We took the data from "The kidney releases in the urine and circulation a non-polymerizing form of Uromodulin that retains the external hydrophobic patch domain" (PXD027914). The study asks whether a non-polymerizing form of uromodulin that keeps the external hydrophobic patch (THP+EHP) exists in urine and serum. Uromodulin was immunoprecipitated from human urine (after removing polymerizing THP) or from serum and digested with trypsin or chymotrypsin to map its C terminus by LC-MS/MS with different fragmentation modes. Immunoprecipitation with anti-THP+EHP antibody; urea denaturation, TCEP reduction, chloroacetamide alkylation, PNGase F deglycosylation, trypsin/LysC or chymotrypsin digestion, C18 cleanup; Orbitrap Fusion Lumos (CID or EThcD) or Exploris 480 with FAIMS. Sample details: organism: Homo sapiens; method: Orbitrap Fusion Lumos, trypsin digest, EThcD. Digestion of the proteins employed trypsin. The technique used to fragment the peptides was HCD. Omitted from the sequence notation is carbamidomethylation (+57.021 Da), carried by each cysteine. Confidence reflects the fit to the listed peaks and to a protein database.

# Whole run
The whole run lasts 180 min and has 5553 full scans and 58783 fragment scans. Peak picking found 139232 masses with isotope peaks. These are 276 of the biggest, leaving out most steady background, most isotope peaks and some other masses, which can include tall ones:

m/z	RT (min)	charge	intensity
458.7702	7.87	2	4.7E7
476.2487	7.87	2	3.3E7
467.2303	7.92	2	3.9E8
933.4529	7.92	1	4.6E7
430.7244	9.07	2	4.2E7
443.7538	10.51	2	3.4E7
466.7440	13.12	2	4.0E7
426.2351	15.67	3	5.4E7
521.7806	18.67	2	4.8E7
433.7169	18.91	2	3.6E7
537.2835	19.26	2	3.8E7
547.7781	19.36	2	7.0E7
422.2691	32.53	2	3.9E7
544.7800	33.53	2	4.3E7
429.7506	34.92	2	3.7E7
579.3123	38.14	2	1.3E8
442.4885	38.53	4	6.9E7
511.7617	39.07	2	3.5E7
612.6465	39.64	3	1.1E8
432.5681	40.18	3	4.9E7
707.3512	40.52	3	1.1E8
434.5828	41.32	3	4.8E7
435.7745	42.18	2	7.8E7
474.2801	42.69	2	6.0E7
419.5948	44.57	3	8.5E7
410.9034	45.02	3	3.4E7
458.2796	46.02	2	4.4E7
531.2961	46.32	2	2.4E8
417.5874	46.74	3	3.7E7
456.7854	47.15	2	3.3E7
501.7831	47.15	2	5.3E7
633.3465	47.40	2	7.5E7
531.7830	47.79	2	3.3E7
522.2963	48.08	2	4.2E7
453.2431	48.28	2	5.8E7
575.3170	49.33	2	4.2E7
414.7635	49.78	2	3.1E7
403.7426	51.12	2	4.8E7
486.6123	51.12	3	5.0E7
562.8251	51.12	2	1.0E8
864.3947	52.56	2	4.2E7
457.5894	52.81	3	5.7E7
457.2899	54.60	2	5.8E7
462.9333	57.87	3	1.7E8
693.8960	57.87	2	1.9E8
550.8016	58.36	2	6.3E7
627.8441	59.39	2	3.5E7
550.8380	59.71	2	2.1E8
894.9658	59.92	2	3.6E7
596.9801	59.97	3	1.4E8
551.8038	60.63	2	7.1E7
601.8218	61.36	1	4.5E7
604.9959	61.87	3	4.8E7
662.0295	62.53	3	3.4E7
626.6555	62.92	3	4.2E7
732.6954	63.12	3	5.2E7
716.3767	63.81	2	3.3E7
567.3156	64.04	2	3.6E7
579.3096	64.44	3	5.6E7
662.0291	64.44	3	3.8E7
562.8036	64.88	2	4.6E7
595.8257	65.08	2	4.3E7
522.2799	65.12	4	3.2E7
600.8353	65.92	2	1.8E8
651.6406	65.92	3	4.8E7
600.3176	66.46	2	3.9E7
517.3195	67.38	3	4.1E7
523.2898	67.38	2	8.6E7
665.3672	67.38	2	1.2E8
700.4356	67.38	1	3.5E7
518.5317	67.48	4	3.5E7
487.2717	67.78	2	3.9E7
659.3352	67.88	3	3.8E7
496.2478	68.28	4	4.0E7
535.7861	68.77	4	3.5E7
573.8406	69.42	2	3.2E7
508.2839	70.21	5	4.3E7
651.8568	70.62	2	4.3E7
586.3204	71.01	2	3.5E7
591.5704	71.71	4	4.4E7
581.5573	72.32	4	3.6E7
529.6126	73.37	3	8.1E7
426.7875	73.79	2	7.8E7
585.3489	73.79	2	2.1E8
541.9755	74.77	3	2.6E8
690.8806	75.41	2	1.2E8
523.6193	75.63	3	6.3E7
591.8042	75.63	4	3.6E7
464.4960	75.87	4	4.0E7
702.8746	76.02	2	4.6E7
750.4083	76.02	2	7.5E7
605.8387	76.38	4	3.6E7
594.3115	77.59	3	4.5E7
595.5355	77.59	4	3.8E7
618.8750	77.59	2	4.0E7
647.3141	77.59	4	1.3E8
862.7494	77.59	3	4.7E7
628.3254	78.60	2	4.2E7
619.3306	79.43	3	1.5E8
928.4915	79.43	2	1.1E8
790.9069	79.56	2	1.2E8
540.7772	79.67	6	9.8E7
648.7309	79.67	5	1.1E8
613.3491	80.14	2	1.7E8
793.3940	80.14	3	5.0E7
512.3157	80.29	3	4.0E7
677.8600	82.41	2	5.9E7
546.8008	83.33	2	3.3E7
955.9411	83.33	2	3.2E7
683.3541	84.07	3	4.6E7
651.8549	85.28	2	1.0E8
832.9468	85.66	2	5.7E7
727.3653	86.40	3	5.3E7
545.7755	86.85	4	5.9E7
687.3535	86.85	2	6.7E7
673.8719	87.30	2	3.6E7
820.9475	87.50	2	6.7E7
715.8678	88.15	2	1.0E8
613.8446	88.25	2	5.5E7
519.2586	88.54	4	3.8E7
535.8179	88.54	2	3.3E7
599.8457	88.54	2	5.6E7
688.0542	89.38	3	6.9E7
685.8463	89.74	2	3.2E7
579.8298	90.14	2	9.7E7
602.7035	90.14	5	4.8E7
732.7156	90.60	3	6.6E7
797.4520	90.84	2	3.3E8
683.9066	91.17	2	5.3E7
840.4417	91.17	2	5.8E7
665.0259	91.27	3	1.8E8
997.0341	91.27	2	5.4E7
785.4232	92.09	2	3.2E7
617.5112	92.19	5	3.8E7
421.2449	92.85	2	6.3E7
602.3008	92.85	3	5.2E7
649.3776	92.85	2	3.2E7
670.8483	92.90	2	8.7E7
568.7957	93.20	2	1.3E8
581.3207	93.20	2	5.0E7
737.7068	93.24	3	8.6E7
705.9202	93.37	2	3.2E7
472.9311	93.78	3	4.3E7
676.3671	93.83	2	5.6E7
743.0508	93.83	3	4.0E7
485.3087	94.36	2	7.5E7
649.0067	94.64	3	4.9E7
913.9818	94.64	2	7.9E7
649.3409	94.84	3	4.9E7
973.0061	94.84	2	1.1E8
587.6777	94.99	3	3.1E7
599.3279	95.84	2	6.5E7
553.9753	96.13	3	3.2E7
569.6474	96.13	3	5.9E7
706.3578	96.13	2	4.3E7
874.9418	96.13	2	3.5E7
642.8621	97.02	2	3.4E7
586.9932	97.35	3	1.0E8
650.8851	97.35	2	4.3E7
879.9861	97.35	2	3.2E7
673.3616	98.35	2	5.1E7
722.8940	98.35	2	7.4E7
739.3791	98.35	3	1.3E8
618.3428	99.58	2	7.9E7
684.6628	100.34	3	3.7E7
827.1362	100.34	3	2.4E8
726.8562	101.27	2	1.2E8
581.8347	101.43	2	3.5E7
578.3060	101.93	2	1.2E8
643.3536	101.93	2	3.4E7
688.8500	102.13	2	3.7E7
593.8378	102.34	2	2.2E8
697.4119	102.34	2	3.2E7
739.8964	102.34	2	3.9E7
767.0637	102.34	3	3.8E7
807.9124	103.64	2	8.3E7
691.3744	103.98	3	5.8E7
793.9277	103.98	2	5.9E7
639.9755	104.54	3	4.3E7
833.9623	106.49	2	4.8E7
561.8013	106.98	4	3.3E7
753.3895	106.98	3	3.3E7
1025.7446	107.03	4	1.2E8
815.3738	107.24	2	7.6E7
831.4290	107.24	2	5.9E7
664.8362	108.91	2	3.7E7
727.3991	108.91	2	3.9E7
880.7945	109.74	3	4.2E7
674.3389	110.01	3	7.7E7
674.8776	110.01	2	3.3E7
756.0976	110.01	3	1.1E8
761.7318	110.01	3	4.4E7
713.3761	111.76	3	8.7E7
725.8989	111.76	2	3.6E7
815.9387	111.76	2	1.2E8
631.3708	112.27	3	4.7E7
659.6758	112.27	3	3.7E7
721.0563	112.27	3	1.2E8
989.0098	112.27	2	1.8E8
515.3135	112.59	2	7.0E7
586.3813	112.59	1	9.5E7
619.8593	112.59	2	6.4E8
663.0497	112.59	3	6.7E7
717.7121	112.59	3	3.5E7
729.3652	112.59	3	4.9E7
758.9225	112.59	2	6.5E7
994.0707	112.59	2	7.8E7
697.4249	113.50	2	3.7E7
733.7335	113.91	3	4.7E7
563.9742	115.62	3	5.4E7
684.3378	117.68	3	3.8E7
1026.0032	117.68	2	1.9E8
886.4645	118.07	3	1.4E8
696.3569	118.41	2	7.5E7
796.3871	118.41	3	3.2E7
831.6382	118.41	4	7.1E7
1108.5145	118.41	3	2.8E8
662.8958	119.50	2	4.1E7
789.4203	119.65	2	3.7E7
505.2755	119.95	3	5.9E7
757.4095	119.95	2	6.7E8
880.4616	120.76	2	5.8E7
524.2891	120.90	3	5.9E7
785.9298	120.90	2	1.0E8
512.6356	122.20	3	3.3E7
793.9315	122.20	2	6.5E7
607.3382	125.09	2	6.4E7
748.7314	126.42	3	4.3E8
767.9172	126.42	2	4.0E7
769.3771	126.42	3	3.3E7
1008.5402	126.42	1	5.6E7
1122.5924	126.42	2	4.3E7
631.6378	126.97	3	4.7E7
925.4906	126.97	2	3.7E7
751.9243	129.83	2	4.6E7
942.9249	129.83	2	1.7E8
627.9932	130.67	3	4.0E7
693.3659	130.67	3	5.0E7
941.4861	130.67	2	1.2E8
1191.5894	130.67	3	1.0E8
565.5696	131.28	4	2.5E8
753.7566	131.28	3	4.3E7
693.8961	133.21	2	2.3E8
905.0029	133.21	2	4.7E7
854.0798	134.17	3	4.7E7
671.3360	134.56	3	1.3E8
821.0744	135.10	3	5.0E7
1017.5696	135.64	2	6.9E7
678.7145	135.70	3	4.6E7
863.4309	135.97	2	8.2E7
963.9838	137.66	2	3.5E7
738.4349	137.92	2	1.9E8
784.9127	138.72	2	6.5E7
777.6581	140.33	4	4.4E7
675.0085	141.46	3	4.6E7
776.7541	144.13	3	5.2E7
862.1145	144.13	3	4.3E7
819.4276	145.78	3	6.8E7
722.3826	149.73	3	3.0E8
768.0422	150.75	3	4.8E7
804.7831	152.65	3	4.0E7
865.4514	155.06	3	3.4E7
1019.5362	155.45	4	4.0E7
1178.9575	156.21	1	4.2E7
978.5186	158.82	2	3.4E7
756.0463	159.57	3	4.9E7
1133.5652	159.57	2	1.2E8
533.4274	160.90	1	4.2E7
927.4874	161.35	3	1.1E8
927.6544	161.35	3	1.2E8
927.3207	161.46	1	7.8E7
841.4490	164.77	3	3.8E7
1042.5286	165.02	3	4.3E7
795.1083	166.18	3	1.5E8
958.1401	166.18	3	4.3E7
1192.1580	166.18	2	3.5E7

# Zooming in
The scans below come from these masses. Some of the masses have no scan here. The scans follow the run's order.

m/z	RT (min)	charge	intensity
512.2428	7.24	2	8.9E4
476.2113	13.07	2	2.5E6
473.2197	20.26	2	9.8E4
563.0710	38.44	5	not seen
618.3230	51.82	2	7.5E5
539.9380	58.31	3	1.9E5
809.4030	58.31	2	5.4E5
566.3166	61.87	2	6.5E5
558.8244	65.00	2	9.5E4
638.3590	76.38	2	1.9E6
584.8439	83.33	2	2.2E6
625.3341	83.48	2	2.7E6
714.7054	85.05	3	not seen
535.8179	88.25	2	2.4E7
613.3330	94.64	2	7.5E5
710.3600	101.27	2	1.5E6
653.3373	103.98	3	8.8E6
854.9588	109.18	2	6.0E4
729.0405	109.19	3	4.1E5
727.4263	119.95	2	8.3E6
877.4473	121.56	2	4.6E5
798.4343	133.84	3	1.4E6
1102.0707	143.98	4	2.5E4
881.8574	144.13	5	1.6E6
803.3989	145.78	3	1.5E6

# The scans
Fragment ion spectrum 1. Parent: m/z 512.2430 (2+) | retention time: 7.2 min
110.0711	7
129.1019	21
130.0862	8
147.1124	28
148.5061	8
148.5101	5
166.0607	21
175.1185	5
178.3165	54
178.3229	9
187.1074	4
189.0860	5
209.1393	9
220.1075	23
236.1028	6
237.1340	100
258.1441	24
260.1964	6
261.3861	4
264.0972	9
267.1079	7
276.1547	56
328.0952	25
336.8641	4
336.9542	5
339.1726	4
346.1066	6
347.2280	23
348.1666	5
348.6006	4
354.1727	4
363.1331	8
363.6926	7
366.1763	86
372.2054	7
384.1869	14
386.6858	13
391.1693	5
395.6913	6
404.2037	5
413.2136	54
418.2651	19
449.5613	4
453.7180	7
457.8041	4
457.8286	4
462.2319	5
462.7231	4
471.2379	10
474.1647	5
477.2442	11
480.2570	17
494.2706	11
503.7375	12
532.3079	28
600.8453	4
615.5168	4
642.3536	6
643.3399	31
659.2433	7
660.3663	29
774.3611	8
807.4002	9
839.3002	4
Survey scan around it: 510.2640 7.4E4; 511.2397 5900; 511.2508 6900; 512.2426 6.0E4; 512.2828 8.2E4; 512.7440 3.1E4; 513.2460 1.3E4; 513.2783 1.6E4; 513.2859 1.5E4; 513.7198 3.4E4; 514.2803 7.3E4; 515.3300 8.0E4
Proposed peptides:
- ESM(ox)QNASLK [50%]
- ESM(ox)QNASIK [50%]
Mass alone cannot separate the I and L versions.
Fragment assignments, assuming the first: 129.1019: y1-18, 130.0862: y1-17, 147.1124: y1, 189.0860: a2, 258.1441: y5-17(2+), 260.1964: y2, 346.1066: b3-18, 347.2280: y3, 363.1331: int SM(ox)Q, 372.2054: y7-64(2+), 395.6913: y7-17(2+), 404.2037: y7(2+), 418.2651: y4, 474.1647: b4-18, 532.3079: y5, 642.3536: y6-18, 643.3399: y6-17, 659.2433: b6-18, 660.3663: y6, 807.4002: y7

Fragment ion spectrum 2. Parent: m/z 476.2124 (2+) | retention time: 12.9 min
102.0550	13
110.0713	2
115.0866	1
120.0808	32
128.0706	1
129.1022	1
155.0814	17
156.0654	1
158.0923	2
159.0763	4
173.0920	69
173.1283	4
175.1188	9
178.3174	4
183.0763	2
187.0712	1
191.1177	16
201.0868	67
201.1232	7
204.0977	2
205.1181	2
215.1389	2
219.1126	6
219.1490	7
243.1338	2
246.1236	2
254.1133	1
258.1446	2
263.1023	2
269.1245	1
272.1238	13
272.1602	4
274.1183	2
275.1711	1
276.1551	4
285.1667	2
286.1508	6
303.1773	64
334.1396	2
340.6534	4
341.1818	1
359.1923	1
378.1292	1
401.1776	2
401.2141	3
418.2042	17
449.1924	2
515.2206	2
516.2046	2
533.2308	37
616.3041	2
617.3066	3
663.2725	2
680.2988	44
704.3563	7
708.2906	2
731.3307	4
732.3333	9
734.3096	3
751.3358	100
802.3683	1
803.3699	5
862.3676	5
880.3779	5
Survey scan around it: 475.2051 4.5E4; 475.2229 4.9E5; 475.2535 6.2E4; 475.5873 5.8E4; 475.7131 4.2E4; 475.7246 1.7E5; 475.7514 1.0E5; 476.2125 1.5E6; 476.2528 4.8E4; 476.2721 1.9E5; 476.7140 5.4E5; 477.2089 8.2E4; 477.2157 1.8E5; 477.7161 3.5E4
Proposed peptides:
- AEAFDDQR [99%]
Fragment assignments: 102.0550: imm E, 120.0808: imm F, 158.0923: y1-17, 173.0920: a2, 175.1188: y1, 183.0763: b2-18, 191.1177: int AF-28, 201.0868: b2, 219.1126: int AF, 254.1133: b3-18, 263.1023: int FD, 272.1238: b3, 285.1667: y2-18, 286.1508: y2-17, 303.1773: y2, 334.1396: int AFD, 340.6534: y5(2+), 378.1292: int FDD, 401.1776: b4-18, 418.2042: y3, 515.2206: y4-18, 516.2046: b5-18, 533.2308: y4, 663.2725: y5-17, 680.2988: y5, 734.3096: y6-17, 751.3358: y6, 862.3676: y7-18, 880.3779: y7

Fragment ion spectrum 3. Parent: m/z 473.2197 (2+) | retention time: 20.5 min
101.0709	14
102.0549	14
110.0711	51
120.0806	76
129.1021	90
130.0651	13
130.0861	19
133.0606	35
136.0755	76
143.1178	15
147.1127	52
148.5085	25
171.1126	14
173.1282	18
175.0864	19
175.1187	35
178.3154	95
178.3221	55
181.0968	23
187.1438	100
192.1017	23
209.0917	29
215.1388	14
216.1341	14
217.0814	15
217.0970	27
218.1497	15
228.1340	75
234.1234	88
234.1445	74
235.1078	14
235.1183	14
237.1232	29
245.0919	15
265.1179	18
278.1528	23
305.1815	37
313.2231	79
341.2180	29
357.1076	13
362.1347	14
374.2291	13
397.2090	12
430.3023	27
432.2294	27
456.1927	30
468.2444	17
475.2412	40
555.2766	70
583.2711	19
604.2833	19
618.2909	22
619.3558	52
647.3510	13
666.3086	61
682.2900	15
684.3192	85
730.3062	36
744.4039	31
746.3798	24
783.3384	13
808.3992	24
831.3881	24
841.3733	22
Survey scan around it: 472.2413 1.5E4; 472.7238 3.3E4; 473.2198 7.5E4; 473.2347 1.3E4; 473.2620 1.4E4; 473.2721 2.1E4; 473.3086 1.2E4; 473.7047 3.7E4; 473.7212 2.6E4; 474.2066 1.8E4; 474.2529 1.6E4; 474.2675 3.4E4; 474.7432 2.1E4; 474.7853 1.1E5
Proposed peptides:
- NFESYASK [99%]
Fragment assignments: 102.0549: imm E, 120.0806: imm F, 129.1021: y1-18, 130.0861: y1-17, 136.0755: imm Y, 147.1127: y1, 216.1341: y2-18, 234.1234: a2, 234.1445: y2, 245.0919: b2-17, 305.1815: y3, 468.2444: y4, 555.2766: y5, 666.3086: y6-18, 684.3192: y6, 831.3881: y7

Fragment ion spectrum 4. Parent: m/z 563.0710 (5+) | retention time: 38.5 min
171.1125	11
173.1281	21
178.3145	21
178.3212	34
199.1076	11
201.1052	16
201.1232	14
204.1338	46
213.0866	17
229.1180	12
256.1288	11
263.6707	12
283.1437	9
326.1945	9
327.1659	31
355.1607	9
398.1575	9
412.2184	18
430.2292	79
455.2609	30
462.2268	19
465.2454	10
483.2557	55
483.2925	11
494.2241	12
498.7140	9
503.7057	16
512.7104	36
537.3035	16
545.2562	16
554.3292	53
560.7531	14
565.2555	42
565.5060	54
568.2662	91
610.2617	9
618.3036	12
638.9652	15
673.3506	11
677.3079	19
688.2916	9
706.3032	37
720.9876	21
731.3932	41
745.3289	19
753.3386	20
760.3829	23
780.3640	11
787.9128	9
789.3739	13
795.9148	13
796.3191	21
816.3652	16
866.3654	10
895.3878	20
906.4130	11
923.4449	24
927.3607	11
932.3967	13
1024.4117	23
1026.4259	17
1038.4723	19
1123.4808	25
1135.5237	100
Proposed peptides:
- VKPTGAPMDGQHETQVPDYSKDPEGK [99%]
Fragment assignments: 171.1125: int PT-28, 199.1076: int PT, 204.1338: y2, 213.0866: int PD, 256.1288: int PTG, 326.1945: b7(2+), 327.1659: int PTGA, 412.2184: y4-18, 430.2292: y4, 462.2268: y8(2+), 483.2925: b5, 494.2241: int DYSK, 537.3035: b6-17, 545.2562: y5, 554.3292: b6, 568.2662: y10(2+), 638.9652: y17(3+), 673.3506: y6, 677.3079: y18(3+), 706.3032: int PDYSKD, 720.9876: y19(3+), 753.3386: y20(3+), 760.3829: y7, 780.3640: b15-18(2+), 789.3739: b15(2+), 906.4130: y8-17, 923.4449: y8, 1038.4723: y9, 1135.5237: y10

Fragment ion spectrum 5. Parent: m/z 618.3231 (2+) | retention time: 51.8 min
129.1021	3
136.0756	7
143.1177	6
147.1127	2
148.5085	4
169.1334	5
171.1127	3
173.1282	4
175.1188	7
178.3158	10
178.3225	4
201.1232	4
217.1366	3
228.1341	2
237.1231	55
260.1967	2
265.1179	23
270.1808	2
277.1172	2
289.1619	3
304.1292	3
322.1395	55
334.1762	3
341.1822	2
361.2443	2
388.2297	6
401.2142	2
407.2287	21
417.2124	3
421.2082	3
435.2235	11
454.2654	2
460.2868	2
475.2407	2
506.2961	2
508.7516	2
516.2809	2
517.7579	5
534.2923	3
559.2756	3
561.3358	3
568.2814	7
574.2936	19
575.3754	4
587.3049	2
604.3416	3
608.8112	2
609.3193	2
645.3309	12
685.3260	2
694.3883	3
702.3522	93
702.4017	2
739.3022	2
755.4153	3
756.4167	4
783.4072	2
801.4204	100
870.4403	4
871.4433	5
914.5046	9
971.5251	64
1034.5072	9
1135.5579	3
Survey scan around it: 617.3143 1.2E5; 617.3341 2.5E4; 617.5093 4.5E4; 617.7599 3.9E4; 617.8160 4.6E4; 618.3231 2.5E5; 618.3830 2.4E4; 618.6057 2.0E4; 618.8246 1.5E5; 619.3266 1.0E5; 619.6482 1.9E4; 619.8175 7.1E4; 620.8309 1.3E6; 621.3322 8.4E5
Proposed peptides:
- TYGIVGAGEVGGR [99%]
Fragment assignments: 136.0756: imm Y, 143.1177: int GI-28, 171.1127: int GI, 175.1188: y1, 228.1341: int VGA, 237.1231: a2, 265.1179: b2, 270.1808: int GIV, 289.1619: y3, 304.1292: b3-18, 322.1395: b3, 334.1762: int YGI, 388.2297: y4, 401.2142: y9(2+), 407.2287: a4, 417.2124: b4-18, 435.2235: b4, 506.2961: a5, 516.2809: b5-18, 534.2923: b5, 574.2936: y6, 609.3193: prec-18(2+), 645.3309: y7, 685.3260: y8-17, 702.3522: y8, 783.4072: y9-18, 801.4204: y9, 914.5046: y10, 971.5251: y11

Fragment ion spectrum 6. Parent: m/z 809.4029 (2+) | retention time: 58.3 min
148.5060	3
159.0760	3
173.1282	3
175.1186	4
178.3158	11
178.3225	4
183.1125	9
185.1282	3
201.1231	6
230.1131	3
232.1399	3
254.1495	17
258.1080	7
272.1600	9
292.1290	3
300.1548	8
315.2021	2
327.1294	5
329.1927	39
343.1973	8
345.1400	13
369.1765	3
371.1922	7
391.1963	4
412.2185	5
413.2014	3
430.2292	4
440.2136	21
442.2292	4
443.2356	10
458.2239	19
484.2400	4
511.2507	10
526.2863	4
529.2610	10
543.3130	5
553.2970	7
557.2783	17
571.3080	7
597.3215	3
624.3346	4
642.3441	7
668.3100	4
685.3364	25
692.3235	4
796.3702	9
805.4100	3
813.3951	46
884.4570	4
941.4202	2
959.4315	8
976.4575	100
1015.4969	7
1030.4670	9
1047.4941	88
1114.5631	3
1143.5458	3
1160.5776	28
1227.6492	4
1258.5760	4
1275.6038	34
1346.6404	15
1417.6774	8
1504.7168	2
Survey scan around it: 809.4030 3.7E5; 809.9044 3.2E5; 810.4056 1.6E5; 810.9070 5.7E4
Proposed peptides:
- LSAADLAYQQNNPGR [99%]
Fragment assignments: 159.0760: int SA, 173.1282: a2, 175.1186: y1, 183.1125: b2-18, 185.1282: int LA, 201.1231: b2, 230.1131: int SAA, 232.1399: y2, 254.1495: b3-18, 258.1080: int AAD, 272.1600: b3, 292.1290: int YQ, 300.1548: int ADL, 315.2021: a4, 329.1927: y3, 343.1973: b4, 345.1400: int SAAD, 371.1922: int AADL, 430.2292: a5, 440.2136: b5-18, 443.2356: y4, 458.2239: b5, 543.3130: a6, 553.2970: b6-18, 557.2783: y5, 571.3080: b6, 624.3346: b7-18, 642.3441: b7, 668.3100: y6-17, 685.3364: y6, 796.3702: y7-17, 805.4100: b8, 813.3951: y7, 959.4315: y8-17, 976.4575: y8, 1030.4670: y9-17, 1047.4941: y9, 1143.5458: y10-17, 1160.5776: y10, 1258.5760: y11-17, 1275.6038: y11, 1346.6404: y12, 1417.6774: y13, 1504.7168: y14

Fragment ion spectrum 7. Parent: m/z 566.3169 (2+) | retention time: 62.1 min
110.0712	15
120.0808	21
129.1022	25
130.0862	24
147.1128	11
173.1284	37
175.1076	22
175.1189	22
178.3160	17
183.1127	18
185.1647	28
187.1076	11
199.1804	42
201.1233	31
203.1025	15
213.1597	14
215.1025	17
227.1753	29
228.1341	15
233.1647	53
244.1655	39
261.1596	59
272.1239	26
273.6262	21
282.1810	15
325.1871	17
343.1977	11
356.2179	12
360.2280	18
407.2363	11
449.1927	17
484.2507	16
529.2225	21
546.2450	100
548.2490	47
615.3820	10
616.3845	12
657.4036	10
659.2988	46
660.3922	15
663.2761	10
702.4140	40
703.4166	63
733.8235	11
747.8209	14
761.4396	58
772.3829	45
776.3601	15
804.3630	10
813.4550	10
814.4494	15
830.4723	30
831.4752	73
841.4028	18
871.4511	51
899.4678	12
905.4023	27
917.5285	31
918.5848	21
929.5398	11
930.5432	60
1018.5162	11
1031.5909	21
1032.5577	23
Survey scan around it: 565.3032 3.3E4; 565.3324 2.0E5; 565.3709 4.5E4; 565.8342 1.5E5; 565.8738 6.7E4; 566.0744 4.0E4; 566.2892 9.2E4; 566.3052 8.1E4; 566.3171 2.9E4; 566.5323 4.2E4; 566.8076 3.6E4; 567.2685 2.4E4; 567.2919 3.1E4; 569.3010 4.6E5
Proposed peptides:
- VDGVTGTLELK [90%]
Fragment assignments: 129.1022: y1-18, 130.0862: y1-17, 147.1128: y1, 187.1076: a2, 215.1025: b2, 272.1239: b3, 660.3922: y6, 761.4396: y7, 917.5285: y9, 1032.5577: y10

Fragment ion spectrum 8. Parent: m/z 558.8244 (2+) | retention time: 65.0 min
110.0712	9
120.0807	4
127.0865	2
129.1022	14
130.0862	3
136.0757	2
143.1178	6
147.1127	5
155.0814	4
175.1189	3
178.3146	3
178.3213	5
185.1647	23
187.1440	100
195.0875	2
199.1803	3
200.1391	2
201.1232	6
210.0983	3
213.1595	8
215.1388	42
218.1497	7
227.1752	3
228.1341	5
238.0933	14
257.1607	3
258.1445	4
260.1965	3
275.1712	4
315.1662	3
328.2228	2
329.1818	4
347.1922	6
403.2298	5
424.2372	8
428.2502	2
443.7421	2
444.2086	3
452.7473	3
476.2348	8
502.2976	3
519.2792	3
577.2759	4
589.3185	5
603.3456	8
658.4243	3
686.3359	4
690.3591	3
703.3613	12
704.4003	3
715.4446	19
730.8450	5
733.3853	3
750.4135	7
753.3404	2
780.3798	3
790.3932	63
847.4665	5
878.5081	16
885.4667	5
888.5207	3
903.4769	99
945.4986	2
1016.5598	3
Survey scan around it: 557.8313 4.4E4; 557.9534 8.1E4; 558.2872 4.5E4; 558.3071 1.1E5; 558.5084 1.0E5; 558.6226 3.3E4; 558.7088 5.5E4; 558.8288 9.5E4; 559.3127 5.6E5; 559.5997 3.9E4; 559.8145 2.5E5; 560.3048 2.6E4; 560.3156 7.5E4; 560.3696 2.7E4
Proposed peptides:
- VLGPFTVGAGAK [99%]
Fragment assignments: 120.0807: imm F, 129.1022: y1-18, 130.0862: y1-17, 147.1127: y1, 185.1647: a2, 200.1391: y2-18, 201.1232: y2-17, 213.1595: b2, 218.1497: y2, 257.1607: y3-18, 258.1445: y3-17, 275.1712: y3, 329.1818: y4-17, 403.2298: y5, 424.2372: y9(2+), 443.7421: y10-18(2+), 452.7473: y10(2+), 502.2976: y6, 603.3456: y7, 733.3853: y8-17, 750.4135: y8, 847.4665: y9

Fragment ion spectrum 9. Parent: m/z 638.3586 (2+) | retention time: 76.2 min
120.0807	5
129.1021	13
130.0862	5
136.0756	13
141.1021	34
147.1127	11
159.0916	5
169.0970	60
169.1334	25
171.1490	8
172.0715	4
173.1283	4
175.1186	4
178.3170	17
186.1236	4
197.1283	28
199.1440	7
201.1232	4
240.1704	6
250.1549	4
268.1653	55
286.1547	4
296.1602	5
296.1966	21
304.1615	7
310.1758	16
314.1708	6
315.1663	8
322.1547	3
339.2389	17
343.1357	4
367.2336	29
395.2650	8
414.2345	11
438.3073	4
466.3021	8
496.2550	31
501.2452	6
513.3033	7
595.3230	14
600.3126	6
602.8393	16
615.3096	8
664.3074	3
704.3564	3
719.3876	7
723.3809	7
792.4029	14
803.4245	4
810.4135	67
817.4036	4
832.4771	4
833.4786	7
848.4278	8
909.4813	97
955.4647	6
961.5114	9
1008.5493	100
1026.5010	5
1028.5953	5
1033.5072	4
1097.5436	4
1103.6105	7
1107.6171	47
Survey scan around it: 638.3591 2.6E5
Proposed peptides:
- APVVVSQVWYK [99%]
Fragment assignments: 129.1021: y1-18, 130.0862: y1-17, 136.0756: imm Y, 141.1021: a2, 147.1127: y1, 159.0916: imm W, 169.0970: b2, 169.1334: int PV-28, 171.1490: int VV-28, 197.1283: int PV, 199.1440: int VV, 240.1704: a3, 250.1549: b3-18, 268.1653: b3, 286.1547: int VW, 296.1966: int PVV, 310.1758: y2, 315.1663: int VSQ, 339.2389: a4, 367.2336: b4, 395.2650: int PVVV, 414.2345: int VVSQ, 438.3073: a5, 466.3021: b5, 496.2550: y3, 501.2452: int SQVW, 595.3230: y4, 602.8393: y10(2+), 723.3809: y5, 792.4029: y6-18, 810.4135: y6, 909.4813: y7, 1008.5493: y8, 1107.6171: y9

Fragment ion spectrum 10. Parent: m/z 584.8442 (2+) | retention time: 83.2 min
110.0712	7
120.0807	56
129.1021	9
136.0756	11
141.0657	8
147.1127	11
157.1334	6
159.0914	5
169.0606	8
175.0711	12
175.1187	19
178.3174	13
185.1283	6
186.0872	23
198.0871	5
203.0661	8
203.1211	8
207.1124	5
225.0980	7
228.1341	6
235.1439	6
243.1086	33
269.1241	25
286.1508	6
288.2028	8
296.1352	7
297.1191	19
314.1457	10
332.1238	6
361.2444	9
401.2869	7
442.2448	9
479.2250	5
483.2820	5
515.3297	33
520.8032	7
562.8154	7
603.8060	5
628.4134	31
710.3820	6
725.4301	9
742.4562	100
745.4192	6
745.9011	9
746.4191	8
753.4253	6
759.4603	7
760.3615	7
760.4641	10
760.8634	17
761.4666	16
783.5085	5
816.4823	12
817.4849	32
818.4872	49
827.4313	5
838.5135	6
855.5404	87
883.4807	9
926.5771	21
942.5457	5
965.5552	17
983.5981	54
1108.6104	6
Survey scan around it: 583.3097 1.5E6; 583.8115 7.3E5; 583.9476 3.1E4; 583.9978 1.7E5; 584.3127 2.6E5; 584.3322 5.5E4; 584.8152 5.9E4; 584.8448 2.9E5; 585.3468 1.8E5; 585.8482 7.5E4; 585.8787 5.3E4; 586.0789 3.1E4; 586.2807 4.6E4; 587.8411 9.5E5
Proposed peptides:
- ANGALNLNLIR [99%]
Fragment assignments: 157.1334: int AL-28, 169.0606: b2-17, 175.1187: y1, 185.1283: int AL, 186.0872: b2, 225.0980: b3-18, 228.1341: int LN, 243.1086: b3, 286.1508: a4, 288.2028: y2, 296.1352: b4-18, 297.1191: b4-17, 314.1457: b4, 401.2869: y3, 515.3297: y4, 628.4134: y5, 725.4301: y6-17, 742.4562: y6, 838.5135: y7-17, 855.5404: y7, 926.5771: y8, 983.5981: y9

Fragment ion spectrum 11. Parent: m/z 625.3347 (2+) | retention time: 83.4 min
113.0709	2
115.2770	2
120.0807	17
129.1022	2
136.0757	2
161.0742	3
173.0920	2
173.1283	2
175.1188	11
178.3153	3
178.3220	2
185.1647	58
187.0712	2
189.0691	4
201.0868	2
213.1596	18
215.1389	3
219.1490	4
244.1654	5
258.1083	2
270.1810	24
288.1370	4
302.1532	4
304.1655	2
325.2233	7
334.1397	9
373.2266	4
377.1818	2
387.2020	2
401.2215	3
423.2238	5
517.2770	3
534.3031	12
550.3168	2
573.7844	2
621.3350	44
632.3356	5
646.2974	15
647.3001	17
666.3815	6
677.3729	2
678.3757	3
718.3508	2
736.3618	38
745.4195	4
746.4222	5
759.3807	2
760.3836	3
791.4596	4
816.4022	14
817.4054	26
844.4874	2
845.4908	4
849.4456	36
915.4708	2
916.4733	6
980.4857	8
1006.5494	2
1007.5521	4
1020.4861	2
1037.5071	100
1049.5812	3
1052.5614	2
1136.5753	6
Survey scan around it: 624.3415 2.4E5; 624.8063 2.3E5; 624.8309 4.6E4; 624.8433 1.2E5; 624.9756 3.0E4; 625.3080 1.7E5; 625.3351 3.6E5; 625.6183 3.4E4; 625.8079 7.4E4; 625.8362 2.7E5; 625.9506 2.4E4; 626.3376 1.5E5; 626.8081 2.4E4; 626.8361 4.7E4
Proposed peptides:
- LVGMLDSPYVR [99%]
Fragment assignments: 136.0757: imm Y, 161.0742: int GM-28, 175.1188: y1, 185.1647: a2, 189.0691: int GM, 213.1596: b2, 270.1810: b3, 288.1370: int VGM, 302.1532: int GML, 373.2266: a4, 401.2215: b4, 517.2770: y4-17, 534.3031: y4, 621.3350: y5, 718.3508: y6-18, 736.3618: y6, 849.4456: y7, 980.4857: y8, 1020.4861: y9-17, 1037.5071: y9, 1136.5753: y10
Probable second peptide in the scan: ADFVGLPCVDR, charge 2, m/z 624.81; its peaks: 187.0712: b2, 334.1397: b3, 646.2974: y5, 759.3807: y6, 816.4022: y7, 915.4708: y8

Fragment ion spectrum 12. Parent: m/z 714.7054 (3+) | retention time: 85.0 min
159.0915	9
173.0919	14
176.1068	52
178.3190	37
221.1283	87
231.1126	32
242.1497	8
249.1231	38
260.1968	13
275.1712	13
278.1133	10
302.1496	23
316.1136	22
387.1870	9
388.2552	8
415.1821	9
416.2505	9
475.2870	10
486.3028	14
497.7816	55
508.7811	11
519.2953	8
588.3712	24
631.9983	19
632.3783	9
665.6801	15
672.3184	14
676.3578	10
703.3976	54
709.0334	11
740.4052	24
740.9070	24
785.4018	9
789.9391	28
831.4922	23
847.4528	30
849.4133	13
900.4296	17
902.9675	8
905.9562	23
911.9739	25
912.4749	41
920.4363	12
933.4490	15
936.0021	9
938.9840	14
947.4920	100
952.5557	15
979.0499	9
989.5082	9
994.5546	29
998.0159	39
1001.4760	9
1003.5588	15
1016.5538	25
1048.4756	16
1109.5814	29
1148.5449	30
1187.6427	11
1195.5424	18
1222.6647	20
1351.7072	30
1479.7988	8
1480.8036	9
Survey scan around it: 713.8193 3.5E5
Proposed peptides:
- FTAEDVKEIDYKDLNTLK [99%]
Fragment assignments: 173.0919: int TA, 221.1283: a2, 231.1126: b2-18, 249.1231: b2, 260.1968: y2, 302.1496: b3-18, 316.1136: int AED, 415.1821: int AEDV, 416.2505: y7(2+), 475.2870: y4, 497.7816: y8(2+), 588.3712: y5, 631.9983: y16(3+), 665.6801: y17(3+), 676.3578: y11(2+), 703.3976: y6, 709.0334: prec-17(3+), 740.4052: y12(2+), 740.9070: y12(2+)+i, 789.9391: y13(2+), 831.4922: y7, 847.4528: y14(2+), 902.9675: y15-18(2+), 911.9739: y15(2+), 912.4749: y15(2+)+i, 920.4363: b8, 933.4490: b16-17(2+), 938.9840: y16-17(2+), 947.4920: y16(2+), 994.5546: y8, 998.0159: y17(2+), 1109.5814: y9, 1148.5449: b10, 1222.6647: y10, 1351.7072: y11, 1479.7988: y12, 1480.8036: y12+i

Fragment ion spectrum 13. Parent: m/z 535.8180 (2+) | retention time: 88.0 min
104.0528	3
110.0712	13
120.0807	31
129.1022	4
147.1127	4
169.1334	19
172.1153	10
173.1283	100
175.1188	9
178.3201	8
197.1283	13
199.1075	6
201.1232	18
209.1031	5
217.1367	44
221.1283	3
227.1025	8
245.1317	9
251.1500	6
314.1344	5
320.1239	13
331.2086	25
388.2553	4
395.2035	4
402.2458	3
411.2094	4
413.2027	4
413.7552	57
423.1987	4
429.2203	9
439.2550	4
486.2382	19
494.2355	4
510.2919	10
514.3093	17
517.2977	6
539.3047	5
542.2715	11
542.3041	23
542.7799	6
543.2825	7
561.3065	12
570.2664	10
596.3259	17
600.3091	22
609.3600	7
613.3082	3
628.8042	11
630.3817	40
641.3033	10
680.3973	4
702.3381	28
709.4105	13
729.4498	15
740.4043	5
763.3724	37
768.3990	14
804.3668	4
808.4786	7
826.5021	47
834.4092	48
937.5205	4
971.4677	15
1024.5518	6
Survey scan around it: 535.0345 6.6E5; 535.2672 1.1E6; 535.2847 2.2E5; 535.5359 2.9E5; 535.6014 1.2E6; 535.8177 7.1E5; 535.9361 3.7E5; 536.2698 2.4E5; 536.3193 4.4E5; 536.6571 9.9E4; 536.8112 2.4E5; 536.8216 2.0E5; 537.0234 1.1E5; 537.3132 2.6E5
Proposed peptides:
- MLPVLEAVAK [99%]
Fragment assignments: 104.0528: imm M, 129.1022: y1-18, 147.1127: y1, 201.1232: y2-17, 217.1367: a2, 245.1317: b2, 388.2553: y4, 413.7552: y8(2+), 439.2550: int PVLE, 510.2919: int PVLEA, 517.2977: y5, 609.3600: int PVLEAV, 630.3817: y6, 729.4498: y7, 826.5021: y8

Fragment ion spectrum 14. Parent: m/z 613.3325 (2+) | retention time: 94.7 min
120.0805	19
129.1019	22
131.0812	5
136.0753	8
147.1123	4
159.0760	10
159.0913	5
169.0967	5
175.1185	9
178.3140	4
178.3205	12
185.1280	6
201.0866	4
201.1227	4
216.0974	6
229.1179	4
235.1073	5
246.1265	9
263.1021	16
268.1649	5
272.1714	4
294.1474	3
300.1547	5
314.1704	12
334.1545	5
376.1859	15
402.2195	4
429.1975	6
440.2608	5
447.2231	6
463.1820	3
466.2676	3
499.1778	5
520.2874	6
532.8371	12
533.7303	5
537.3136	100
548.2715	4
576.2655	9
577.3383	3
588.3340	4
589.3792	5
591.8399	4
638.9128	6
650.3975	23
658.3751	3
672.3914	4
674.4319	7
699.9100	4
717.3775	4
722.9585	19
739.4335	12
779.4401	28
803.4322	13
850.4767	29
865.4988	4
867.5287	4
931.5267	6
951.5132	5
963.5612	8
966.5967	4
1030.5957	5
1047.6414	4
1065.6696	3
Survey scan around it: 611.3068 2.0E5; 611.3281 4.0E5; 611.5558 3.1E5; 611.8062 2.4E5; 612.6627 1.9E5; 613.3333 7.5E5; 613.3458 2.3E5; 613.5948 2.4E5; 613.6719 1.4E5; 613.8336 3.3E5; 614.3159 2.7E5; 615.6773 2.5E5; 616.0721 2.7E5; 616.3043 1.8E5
Proposed peptides:
- FDLAEIPPAPR [99%]
Fragment assignments: 120.0805: imm F, 169.0967: int PA, 175.1185: y1, 185.1280: int LA, 201.0866: int AE, 201.1227: int DL-28, 229.1179: int DL, 235.1073: a2, 263.1021: b2, 272.1714: y2, 300.1547: int DLA, 314.1704: int LAE, 376.1859: b3, 429.1975: int DLAE, 440.2608: y4, 447.2231: b4, 520.2874: y5-17, 537.3136: y5, 548.2715: a5, 576.2655: b5, 650.3975: y6, 779.4401: y7, 850.4767: y8, 963.5612: y9

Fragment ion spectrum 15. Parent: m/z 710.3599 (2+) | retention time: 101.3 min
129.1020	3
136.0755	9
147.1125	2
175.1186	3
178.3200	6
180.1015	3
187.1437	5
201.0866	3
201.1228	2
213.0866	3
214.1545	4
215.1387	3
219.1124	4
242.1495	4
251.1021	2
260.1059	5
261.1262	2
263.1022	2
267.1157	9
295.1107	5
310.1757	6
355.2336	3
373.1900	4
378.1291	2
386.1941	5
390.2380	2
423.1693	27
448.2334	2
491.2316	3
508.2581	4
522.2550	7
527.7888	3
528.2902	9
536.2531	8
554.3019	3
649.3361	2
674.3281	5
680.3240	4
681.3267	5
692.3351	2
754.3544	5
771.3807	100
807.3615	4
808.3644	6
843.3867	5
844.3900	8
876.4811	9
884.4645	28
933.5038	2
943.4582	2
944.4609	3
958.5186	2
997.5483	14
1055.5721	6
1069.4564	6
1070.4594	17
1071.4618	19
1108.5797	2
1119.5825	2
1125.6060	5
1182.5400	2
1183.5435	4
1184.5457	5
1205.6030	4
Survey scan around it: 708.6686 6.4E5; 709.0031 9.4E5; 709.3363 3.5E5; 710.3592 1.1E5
Proposed peptides:
- YMQILPPELCR [99%]
Fragment assignments: 136.0755: imm Y, 175.1186: y1, 214.1545: int QI-28, 242.1495: int QI, 260.1059: int MQ, 267.1157: a2, 295.1107: b2, 355.2336: int QIL, 373.1900: int MQI, 386.1941: y6(2+), 423.1693: b3, 448.2334: y3, 508.2581: a4, 536.2531: b4, 554.3019: y9-18(2+), 649.3361: b5, 674.3281: y5, 754.3544: y6-17, 771.3807: y6, 884.4645: y7, 997.5483: y8, 1108.5797: y9-17, 1125.6060: y9

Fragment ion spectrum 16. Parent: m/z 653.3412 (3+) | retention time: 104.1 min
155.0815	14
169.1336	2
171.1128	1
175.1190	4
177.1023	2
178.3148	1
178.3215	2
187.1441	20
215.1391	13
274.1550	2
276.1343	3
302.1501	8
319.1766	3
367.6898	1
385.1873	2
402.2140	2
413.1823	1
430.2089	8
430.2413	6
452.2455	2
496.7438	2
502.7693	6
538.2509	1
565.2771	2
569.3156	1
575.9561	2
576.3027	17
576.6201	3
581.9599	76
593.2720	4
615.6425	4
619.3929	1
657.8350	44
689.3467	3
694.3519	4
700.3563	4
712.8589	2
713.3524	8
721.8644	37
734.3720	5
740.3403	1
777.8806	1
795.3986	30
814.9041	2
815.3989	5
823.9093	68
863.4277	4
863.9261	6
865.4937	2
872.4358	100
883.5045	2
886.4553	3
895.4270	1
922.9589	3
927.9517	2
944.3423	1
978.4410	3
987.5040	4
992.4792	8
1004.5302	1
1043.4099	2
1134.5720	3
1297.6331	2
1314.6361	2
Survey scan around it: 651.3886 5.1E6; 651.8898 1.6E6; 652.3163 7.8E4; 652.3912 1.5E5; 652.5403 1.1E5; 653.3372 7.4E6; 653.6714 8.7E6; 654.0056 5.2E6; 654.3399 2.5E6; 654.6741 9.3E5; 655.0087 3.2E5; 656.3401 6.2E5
Proposed peptides: not identified
Part of the spectrum fits: GLLVHVYTVDEPVDFEK, charge 3, m/z 654.01; its peaks: 171.1128: b2, 538.2509: y4, 619.3929: b6, 734.3720: y6, 883.5045: b8, 978.4410: y8

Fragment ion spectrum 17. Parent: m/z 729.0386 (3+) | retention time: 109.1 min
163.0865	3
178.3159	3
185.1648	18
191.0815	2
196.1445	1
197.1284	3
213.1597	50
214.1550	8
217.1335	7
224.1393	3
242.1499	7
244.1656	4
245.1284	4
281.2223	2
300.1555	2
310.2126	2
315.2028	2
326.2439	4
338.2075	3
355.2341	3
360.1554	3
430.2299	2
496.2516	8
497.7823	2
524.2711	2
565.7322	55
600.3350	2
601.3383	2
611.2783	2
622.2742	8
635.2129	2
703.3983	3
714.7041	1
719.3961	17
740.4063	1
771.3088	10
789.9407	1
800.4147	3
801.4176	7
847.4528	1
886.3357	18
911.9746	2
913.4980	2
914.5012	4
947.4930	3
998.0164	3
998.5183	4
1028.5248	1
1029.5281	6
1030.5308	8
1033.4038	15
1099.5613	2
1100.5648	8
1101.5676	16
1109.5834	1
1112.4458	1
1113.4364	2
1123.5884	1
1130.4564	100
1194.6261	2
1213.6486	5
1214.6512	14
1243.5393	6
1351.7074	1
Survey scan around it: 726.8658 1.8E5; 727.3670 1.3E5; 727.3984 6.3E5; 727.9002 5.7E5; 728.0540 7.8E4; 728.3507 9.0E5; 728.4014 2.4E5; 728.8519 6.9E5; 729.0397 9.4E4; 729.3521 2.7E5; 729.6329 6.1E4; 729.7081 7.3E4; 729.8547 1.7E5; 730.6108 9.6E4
Proposed peptides:
- (carb)-FTAEDVKEIDYKDLNTLK [40%]
Fragment assignments: 163.0865: a1, 191.0815: b1, 497.7823: y8(2+), 703.3983: y6, 740.4063: y12(2+), 789.9407: y13(2+), 847.4528: y14(2+), 911.9746: y15(2+), 947.4930: y16(2+), 998.0164: y17(2+), 998.5183: y17(2+)+i, 1109.5834: y9, 1351.7074: y11

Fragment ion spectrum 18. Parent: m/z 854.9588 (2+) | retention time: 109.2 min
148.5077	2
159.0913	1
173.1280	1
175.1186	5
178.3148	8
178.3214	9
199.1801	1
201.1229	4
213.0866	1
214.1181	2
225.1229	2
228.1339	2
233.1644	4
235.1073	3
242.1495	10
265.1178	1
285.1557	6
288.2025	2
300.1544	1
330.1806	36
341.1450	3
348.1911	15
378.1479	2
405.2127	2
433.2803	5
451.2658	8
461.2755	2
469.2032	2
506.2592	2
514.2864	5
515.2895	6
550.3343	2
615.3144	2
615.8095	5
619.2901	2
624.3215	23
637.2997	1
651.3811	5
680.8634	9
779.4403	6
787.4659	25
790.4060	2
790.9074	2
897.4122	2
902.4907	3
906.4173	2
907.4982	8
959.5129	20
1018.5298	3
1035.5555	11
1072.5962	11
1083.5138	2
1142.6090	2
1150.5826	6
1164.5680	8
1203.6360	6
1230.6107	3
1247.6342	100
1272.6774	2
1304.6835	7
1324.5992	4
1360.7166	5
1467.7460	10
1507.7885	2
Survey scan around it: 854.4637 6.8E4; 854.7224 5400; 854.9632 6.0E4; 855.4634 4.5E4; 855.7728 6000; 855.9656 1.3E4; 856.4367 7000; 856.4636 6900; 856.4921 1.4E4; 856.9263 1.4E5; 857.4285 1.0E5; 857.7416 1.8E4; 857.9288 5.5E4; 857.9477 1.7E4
Proposed peptides:
- LSFLPDQQQTVYLR with an M+1 precursor [99%]
Fragment assignments: 173.1280: a2, 175.1186: y1, 201.1229: b2, 213.0866: int PD, 235.1073: int SF, 288.2025: y2, 330.1806: b3-18, 341.1450: int PDQ, 348.1911: b3, 433.2803: a4, 451.2658: y3, 461.2755: b4, 469.2032: int PDQQ, 550.3343: y4, 615.3144: y10-18(2+), 615.8095: y10-17(2+), 624.3215: y10(2+), 651.3811: y5, 680.8634: y11(2+), 779.4403: y6, 907.4982: y7, 1018.5298: y8-17, 1035.5555: y8, 1150.5826: y9, 1230.6107: y10-17, 1247.6342: y10, 1360.7166: y11, 1507.7885: y12

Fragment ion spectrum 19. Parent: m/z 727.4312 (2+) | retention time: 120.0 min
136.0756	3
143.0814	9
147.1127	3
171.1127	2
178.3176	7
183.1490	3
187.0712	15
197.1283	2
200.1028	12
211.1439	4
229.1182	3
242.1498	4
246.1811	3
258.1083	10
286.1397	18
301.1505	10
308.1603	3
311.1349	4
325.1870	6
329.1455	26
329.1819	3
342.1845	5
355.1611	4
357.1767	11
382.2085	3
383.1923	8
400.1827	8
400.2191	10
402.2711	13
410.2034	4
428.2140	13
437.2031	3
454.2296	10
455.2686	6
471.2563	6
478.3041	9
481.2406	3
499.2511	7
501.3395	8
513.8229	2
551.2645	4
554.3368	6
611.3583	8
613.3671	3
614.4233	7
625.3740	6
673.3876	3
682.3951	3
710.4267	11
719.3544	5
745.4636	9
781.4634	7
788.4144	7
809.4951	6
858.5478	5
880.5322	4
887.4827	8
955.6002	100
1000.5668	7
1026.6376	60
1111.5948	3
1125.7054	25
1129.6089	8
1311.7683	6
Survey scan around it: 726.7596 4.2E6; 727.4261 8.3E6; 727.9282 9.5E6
Proposed peptides:
- AAGEVAPLMLVGVVK [90%]
Fragment assignments: 143.0814: b2, 147.1127: y1, 171.1127: int VA, 183.1490: int PL-28, 187.0712: int GE, 200.1028: b3, 211.1439: int PL, 229.1182: int EV, 246.1811: y2, 258.1083: int AGE, 286.1397: int GEV, 301.1505: a4, 311.1349: b4-18, 329.1455: b4, 342.1845: int PLM, 357.1767: int AGEV, 400.2191: a5, 402.2711: y4, 410.2034: b5-18, 428.2140: b5, 455.2686: int PLML, 471.2563: a6, 478.3041: y9(2+), 481.2406: b6-18, 499.2511: b6, 501.3395: y5, 513.8229: y10(2+), 554.3368: int PLMLV, 611.3583: int PLMLVG, 614.4233: y6, 745.4636: y7, 858.5478: y8, 955.6002: y9, 1026.6376: y10, 1125.7054: y11, 1311.7683: y13

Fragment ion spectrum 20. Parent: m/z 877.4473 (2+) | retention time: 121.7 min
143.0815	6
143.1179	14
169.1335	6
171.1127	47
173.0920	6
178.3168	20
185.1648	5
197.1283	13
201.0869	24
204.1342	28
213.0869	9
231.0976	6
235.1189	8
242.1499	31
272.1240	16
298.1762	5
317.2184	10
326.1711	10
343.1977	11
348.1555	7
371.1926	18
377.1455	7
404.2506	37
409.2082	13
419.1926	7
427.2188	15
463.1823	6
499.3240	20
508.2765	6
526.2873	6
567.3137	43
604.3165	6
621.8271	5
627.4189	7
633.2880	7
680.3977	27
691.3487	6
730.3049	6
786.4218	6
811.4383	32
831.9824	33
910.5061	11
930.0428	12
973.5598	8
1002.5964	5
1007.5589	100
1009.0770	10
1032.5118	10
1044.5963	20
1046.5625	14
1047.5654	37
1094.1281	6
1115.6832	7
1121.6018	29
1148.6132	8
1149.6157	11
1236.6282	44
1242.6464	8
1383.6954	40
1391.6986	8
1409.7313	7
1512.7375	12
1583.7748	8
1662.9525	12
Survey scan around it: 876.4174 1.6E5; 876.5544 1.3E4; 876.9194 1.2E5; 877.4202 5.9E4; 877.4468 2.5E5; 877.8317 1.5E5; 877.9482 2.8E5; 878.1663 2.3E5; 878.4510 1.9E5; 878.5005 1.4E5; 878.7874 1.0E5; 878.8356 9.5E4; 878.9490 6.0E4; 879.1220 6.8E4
Proposed peptides:
- VAAEFDNPVMLYSIGK [99%]
Fragment assignments: 143.0815: int AA, 143.1179: a2, 169.1335: int PV-28, 171.1127: b2, 173.0920: int AE-28, 197.1283: int PV, 201.0869: int AE, 204.1342: y2, 242.1499: b3, 272.1240: int AAE, 317.2184: y3, 343.1977: a4, 348.1555: int AEF, 371.1926: b4, 377.1455: int FDN, 404.2506: y4, 419.1926: int AAEF, 463.1823: int AEFD, 567.3137: y5, 604.3165: int PVMLY, 633.2880: b6, 680.3977: y6, 691.3487: int PVMLYS, 730.3049: b7-17, 811.4383: y7, 910.5061: y8, 1007.5589: y9, 1121.6018: y10, 1236.6282: y11, 1383.6954: y12, 1512.7375: y13, 1583.7748: y14

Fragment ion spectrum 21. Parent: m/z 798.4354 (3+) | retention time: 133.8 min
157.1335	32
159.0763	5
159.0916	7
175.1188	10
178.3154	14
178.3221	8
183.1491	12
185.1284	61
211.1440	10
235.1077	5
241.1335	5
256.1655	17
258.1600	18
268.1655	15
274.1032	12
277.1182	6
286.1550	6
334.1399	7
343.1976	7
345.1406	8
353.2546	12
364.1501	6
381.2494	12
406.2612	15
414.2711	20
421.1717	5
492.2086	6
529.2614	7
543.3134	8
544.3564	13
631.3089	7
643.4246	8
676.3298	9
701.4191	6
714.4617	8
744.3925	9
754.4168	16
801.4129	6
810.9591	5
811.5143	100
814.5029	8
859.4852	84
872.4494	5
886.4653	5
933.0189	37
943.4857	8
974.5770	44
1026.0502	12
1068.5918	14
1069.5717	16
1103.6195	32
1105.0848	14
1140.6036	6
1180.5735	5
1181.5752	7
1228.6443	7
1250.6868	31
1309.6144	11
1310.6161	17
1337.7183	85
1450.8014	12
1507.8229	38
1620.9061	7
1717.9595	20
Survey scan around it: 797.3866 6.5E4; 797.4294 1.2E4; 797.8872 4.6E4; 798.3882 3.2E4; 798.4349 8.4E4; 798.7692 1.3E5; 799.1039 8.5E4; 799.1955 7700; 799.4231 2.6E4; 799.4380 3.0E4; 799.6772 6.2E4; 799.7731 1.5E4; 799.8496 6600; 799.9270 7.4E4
Proposed peptides:
- LAASGEFPIGISFEYPAVQLKR [99%]
Fragment assignments: 157.1335: a2, 159.0763: int AS, 175.1188: y1, 183.1491: int PI-28, 185.1284: b2, 211.1440: int PI, 235.1077: int SF, 256.1655: b3, 268.1655: int PIG, 274.1032: int SGE, 277.1182: int EF, 334.1399: int GEF, 343.1976: b4, 345.1406: int ASGE, 364.1501: int SFE, 381.2494: int PIGI, 406.2612: y7(2+), 421.1717: int SGEF, 529.2614: b6, 543.3134: y9-18(2+), 544.3564: y4, 643.4246: y5, 676.3298: b7, 714.4617: y6, 754.4168: y13(2+), 810.9591: y14(2+), 811.5143: y7, 859.4852: y15(2+), 886.4653: b9, 933.0189: y16(2+), 943.4857: b10, 974.5770: y8, 1026.0502: y18(2+), 1069.5717: y19(2+), 1103.6195: y9, 1105.0848: y20(2+), 1140.6036: y21(2+), 1250.6868: y10, 1337.7183: y11, 1450.8014: y12, 1507.8229: y13, 1620.9061: y14, 1717.9595: y15

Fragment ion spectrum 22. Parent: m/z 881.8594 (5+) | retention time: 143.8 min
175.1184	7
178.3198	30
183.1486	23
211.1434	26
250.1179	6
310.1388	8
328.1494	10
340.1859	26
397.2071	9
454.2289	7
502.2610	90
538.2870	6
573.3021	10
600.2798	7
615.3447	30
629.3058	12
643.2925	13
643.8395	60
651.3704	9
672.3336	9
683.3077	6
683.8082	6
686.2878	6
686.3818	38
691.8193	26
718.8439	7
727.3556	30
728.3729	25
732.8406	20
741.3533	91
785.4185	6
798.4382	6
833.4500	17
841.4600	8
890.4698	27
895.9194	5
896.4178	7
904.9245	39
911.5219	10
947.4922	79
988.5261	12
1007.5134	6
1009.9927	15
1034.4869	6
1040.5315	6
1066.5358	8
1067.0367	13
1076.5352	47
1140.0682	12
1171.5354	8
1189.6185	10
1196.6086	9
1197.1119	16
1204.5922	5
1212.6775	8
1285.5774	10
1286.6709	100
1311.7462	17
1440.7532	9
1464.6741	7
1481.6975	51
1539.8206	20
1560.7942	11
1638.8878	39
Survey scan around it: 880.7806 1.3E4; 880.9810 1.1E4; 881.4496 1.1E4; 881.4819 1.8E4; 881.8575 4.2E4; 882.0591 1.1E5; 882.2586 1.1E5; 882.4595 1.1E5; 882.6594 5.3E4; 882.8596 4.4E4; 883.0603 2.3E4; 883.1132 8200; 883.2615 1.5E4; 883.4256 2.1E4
Proposed peptides:
- NYAEHAKELDNPVPTEPLLFIKPGSCVVPLEGGFAIPTER [99%]
Fragment assignments: 175.1184: y1, 183.1486: int PL-28, 211.1434: int PL, 250.1179: a2, 310.1388: int PTE-18, 328.1494: int PTE, 340.1859: int EPL, 397.2071: int PLEG, 454.2289: int PLEGG, 502.2610: y4, 538.2870: int PTEPL, 600.2798: int PGSCVV, 615.3447: y5, 643.2925: b11(2+), 643.8395: y12(2+), 651.3704: int PTEPLL, 683.3077: b12-17(2+), 683.8082: b12-17(2+)+i, 686.2878: b6, 686.3818: y6, 691.8193: b12(2+), 732.8406: b13-17(2+), 741.3533: b13(2+), 833.4500: y7, 890.4698: y8, 895.9194: b16-18(2+), 896.4178: b16-17(2+), 904.9245: b16(2+), 947.4922: y9, 1007.5134: y19(2+), 1009.9927: b18(2+), 1040.5315: b28(3+), 1066.5358: b19(2+), 1067.0367: b19(2+)+i, 1076.5352: y10, 1140.0682: b20(2+), 1171.5354: b10, 1189.6185: y11, 1196.6086: b21(2+), 1197.1119: b21(2+)+i, 1285.5774: b11, 1286.6709: y12, 1464.6741: b13-17, 1481.6975: b13

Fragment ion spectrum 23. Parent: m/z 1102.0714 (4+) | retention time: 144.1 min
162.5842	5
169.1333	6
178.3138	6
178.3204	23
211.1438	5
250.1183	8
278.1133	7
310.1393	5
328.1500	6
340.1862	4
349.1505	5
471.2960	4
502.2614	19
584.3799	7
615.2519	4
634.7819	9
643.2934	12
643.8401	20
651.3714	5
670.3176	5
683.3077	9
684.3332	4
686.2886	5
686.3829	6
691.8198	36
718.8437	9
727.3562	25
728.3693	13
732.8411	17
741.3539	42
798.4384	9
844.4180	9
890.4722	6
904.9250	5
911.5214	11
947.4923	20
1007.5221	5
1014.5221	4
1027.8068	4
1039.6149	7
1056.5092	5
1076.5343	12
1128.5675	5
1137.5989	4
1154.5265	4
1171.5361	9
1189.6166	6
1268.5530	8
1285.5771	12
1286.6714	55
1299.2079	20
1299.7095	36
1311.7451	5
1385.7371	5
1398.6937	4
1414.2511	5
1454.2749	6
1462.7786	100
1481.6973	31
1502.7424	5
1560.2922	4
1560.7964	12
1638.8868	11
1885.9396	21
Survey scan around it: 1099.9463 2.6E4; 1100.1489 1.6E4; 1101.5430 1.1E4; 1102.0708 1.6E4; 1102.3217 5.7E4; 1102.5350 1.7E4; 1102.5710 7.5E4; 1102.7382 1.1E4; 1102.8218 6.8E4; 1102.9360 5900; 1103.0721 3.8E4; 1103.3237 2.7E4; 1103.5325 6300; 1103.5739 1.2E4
The same neutral mass as scan 22, at another charge and at about the same time. Shared peaks include scan 22's y6, y8, y9, y10, y11, y12, y12(2+) and y19(2+).
Proposed peptides:
- NYAEHAKELDNPVPTEPLLFIKPGSCVVPLEGGFAIPTER [99%]
Fragment assignments: 211.1438: int PL, 250.1183: a2, 278.1133: b2, 310.1393: int PTE-18, 328.1500: int PTE, 340.1862: int EPL, 349.1505: b3, 471.2960: int PLLF, 502.2614: y4, 584.3799: int PLLFI, 615.2519: b5, 634.7819: b11-17(2+), 643.2934: b11(2+), 643.8401: y12(2+), 651.3714: int PTEPLL, 683.3077: b12-17(2+), 686.2886: b6, 686.3829: y6, 691.8198: b12(2+), 732.8411: b13-17(2+), 741.3539: b13(2+), 890.4722: y8, 904.9250: b16(2+), 947.4923: y9, 1007.5221: y19(2+), 1056.5092: b9, 1076.5343: y10, 1137.5989: y21(2+), 1171.5361: b10, 1189.6166: y11, 1268.5530: b11-17, 1285.5771: b11, 1286.6714: y12, 1299.2079: y24(2+), 1299.7095: y24(2+)+i, 1385.7371: y13, 1414.2511: y26(2+), 1454.2749: y27-17(2+), 1462.7786: y27(2+), 1481.6973: b13, 1560.2922: b28(2+), 1560.7964: b28(2+)+i, 1885.9396: y18

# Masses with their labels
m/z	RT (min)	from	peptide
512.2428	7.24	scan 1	ESM(ox)QNASLK (I or L uncertain)
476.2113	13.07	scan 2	AEAFDDQR
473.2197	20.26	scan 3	NFESYASK
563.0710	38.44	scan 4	VKPTGAPMDGQHETQVPDYSKDPEGK
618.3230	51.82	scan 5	TYGIVGAGEVGGR
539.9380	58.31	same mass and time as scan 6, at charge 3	LSAADLAYQQNNPGR
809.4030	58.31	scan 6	LSAADLAYQQNNPGR
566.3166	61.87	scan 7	VDGVTGTLELK
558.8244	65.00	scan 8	VLGPFTVGAGAK
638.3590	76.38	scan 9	APVVVSQVWYK
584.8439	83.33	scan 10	ANGALNLNLIR
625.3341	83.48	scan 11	LVGMLDSPYVR
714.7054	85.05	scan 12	FTAEDVKEIDYKDLNTLK
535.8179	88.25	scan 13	MLPVLEAVAK
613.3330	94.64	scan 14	FDLAEIPPAPR
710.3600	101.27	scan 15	YMQILPPELCR
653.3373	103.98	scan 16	unknown
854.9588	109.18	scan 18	LSFLPDQQQTVYLR with an M+1 precursor
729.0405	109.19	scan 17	(carb)-FTAEDVKEIDYKDLNTLK (only a guess)
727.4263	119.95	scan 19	AAGEVAPLMLVGVVK
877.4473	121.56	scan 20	VAAEFDNPVMLYSIGK
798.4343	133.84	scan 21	LAASGEFPIGISFEYPAVQLKR
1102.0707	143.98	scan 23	NYAEHAKELDNPVPTEPLLFIKPGSCVVPLEGGFAIPTER
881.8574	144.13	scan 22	NYAEHAKELDNPVPTEPLLFIKPGSCVVPLEGGFAIPTER
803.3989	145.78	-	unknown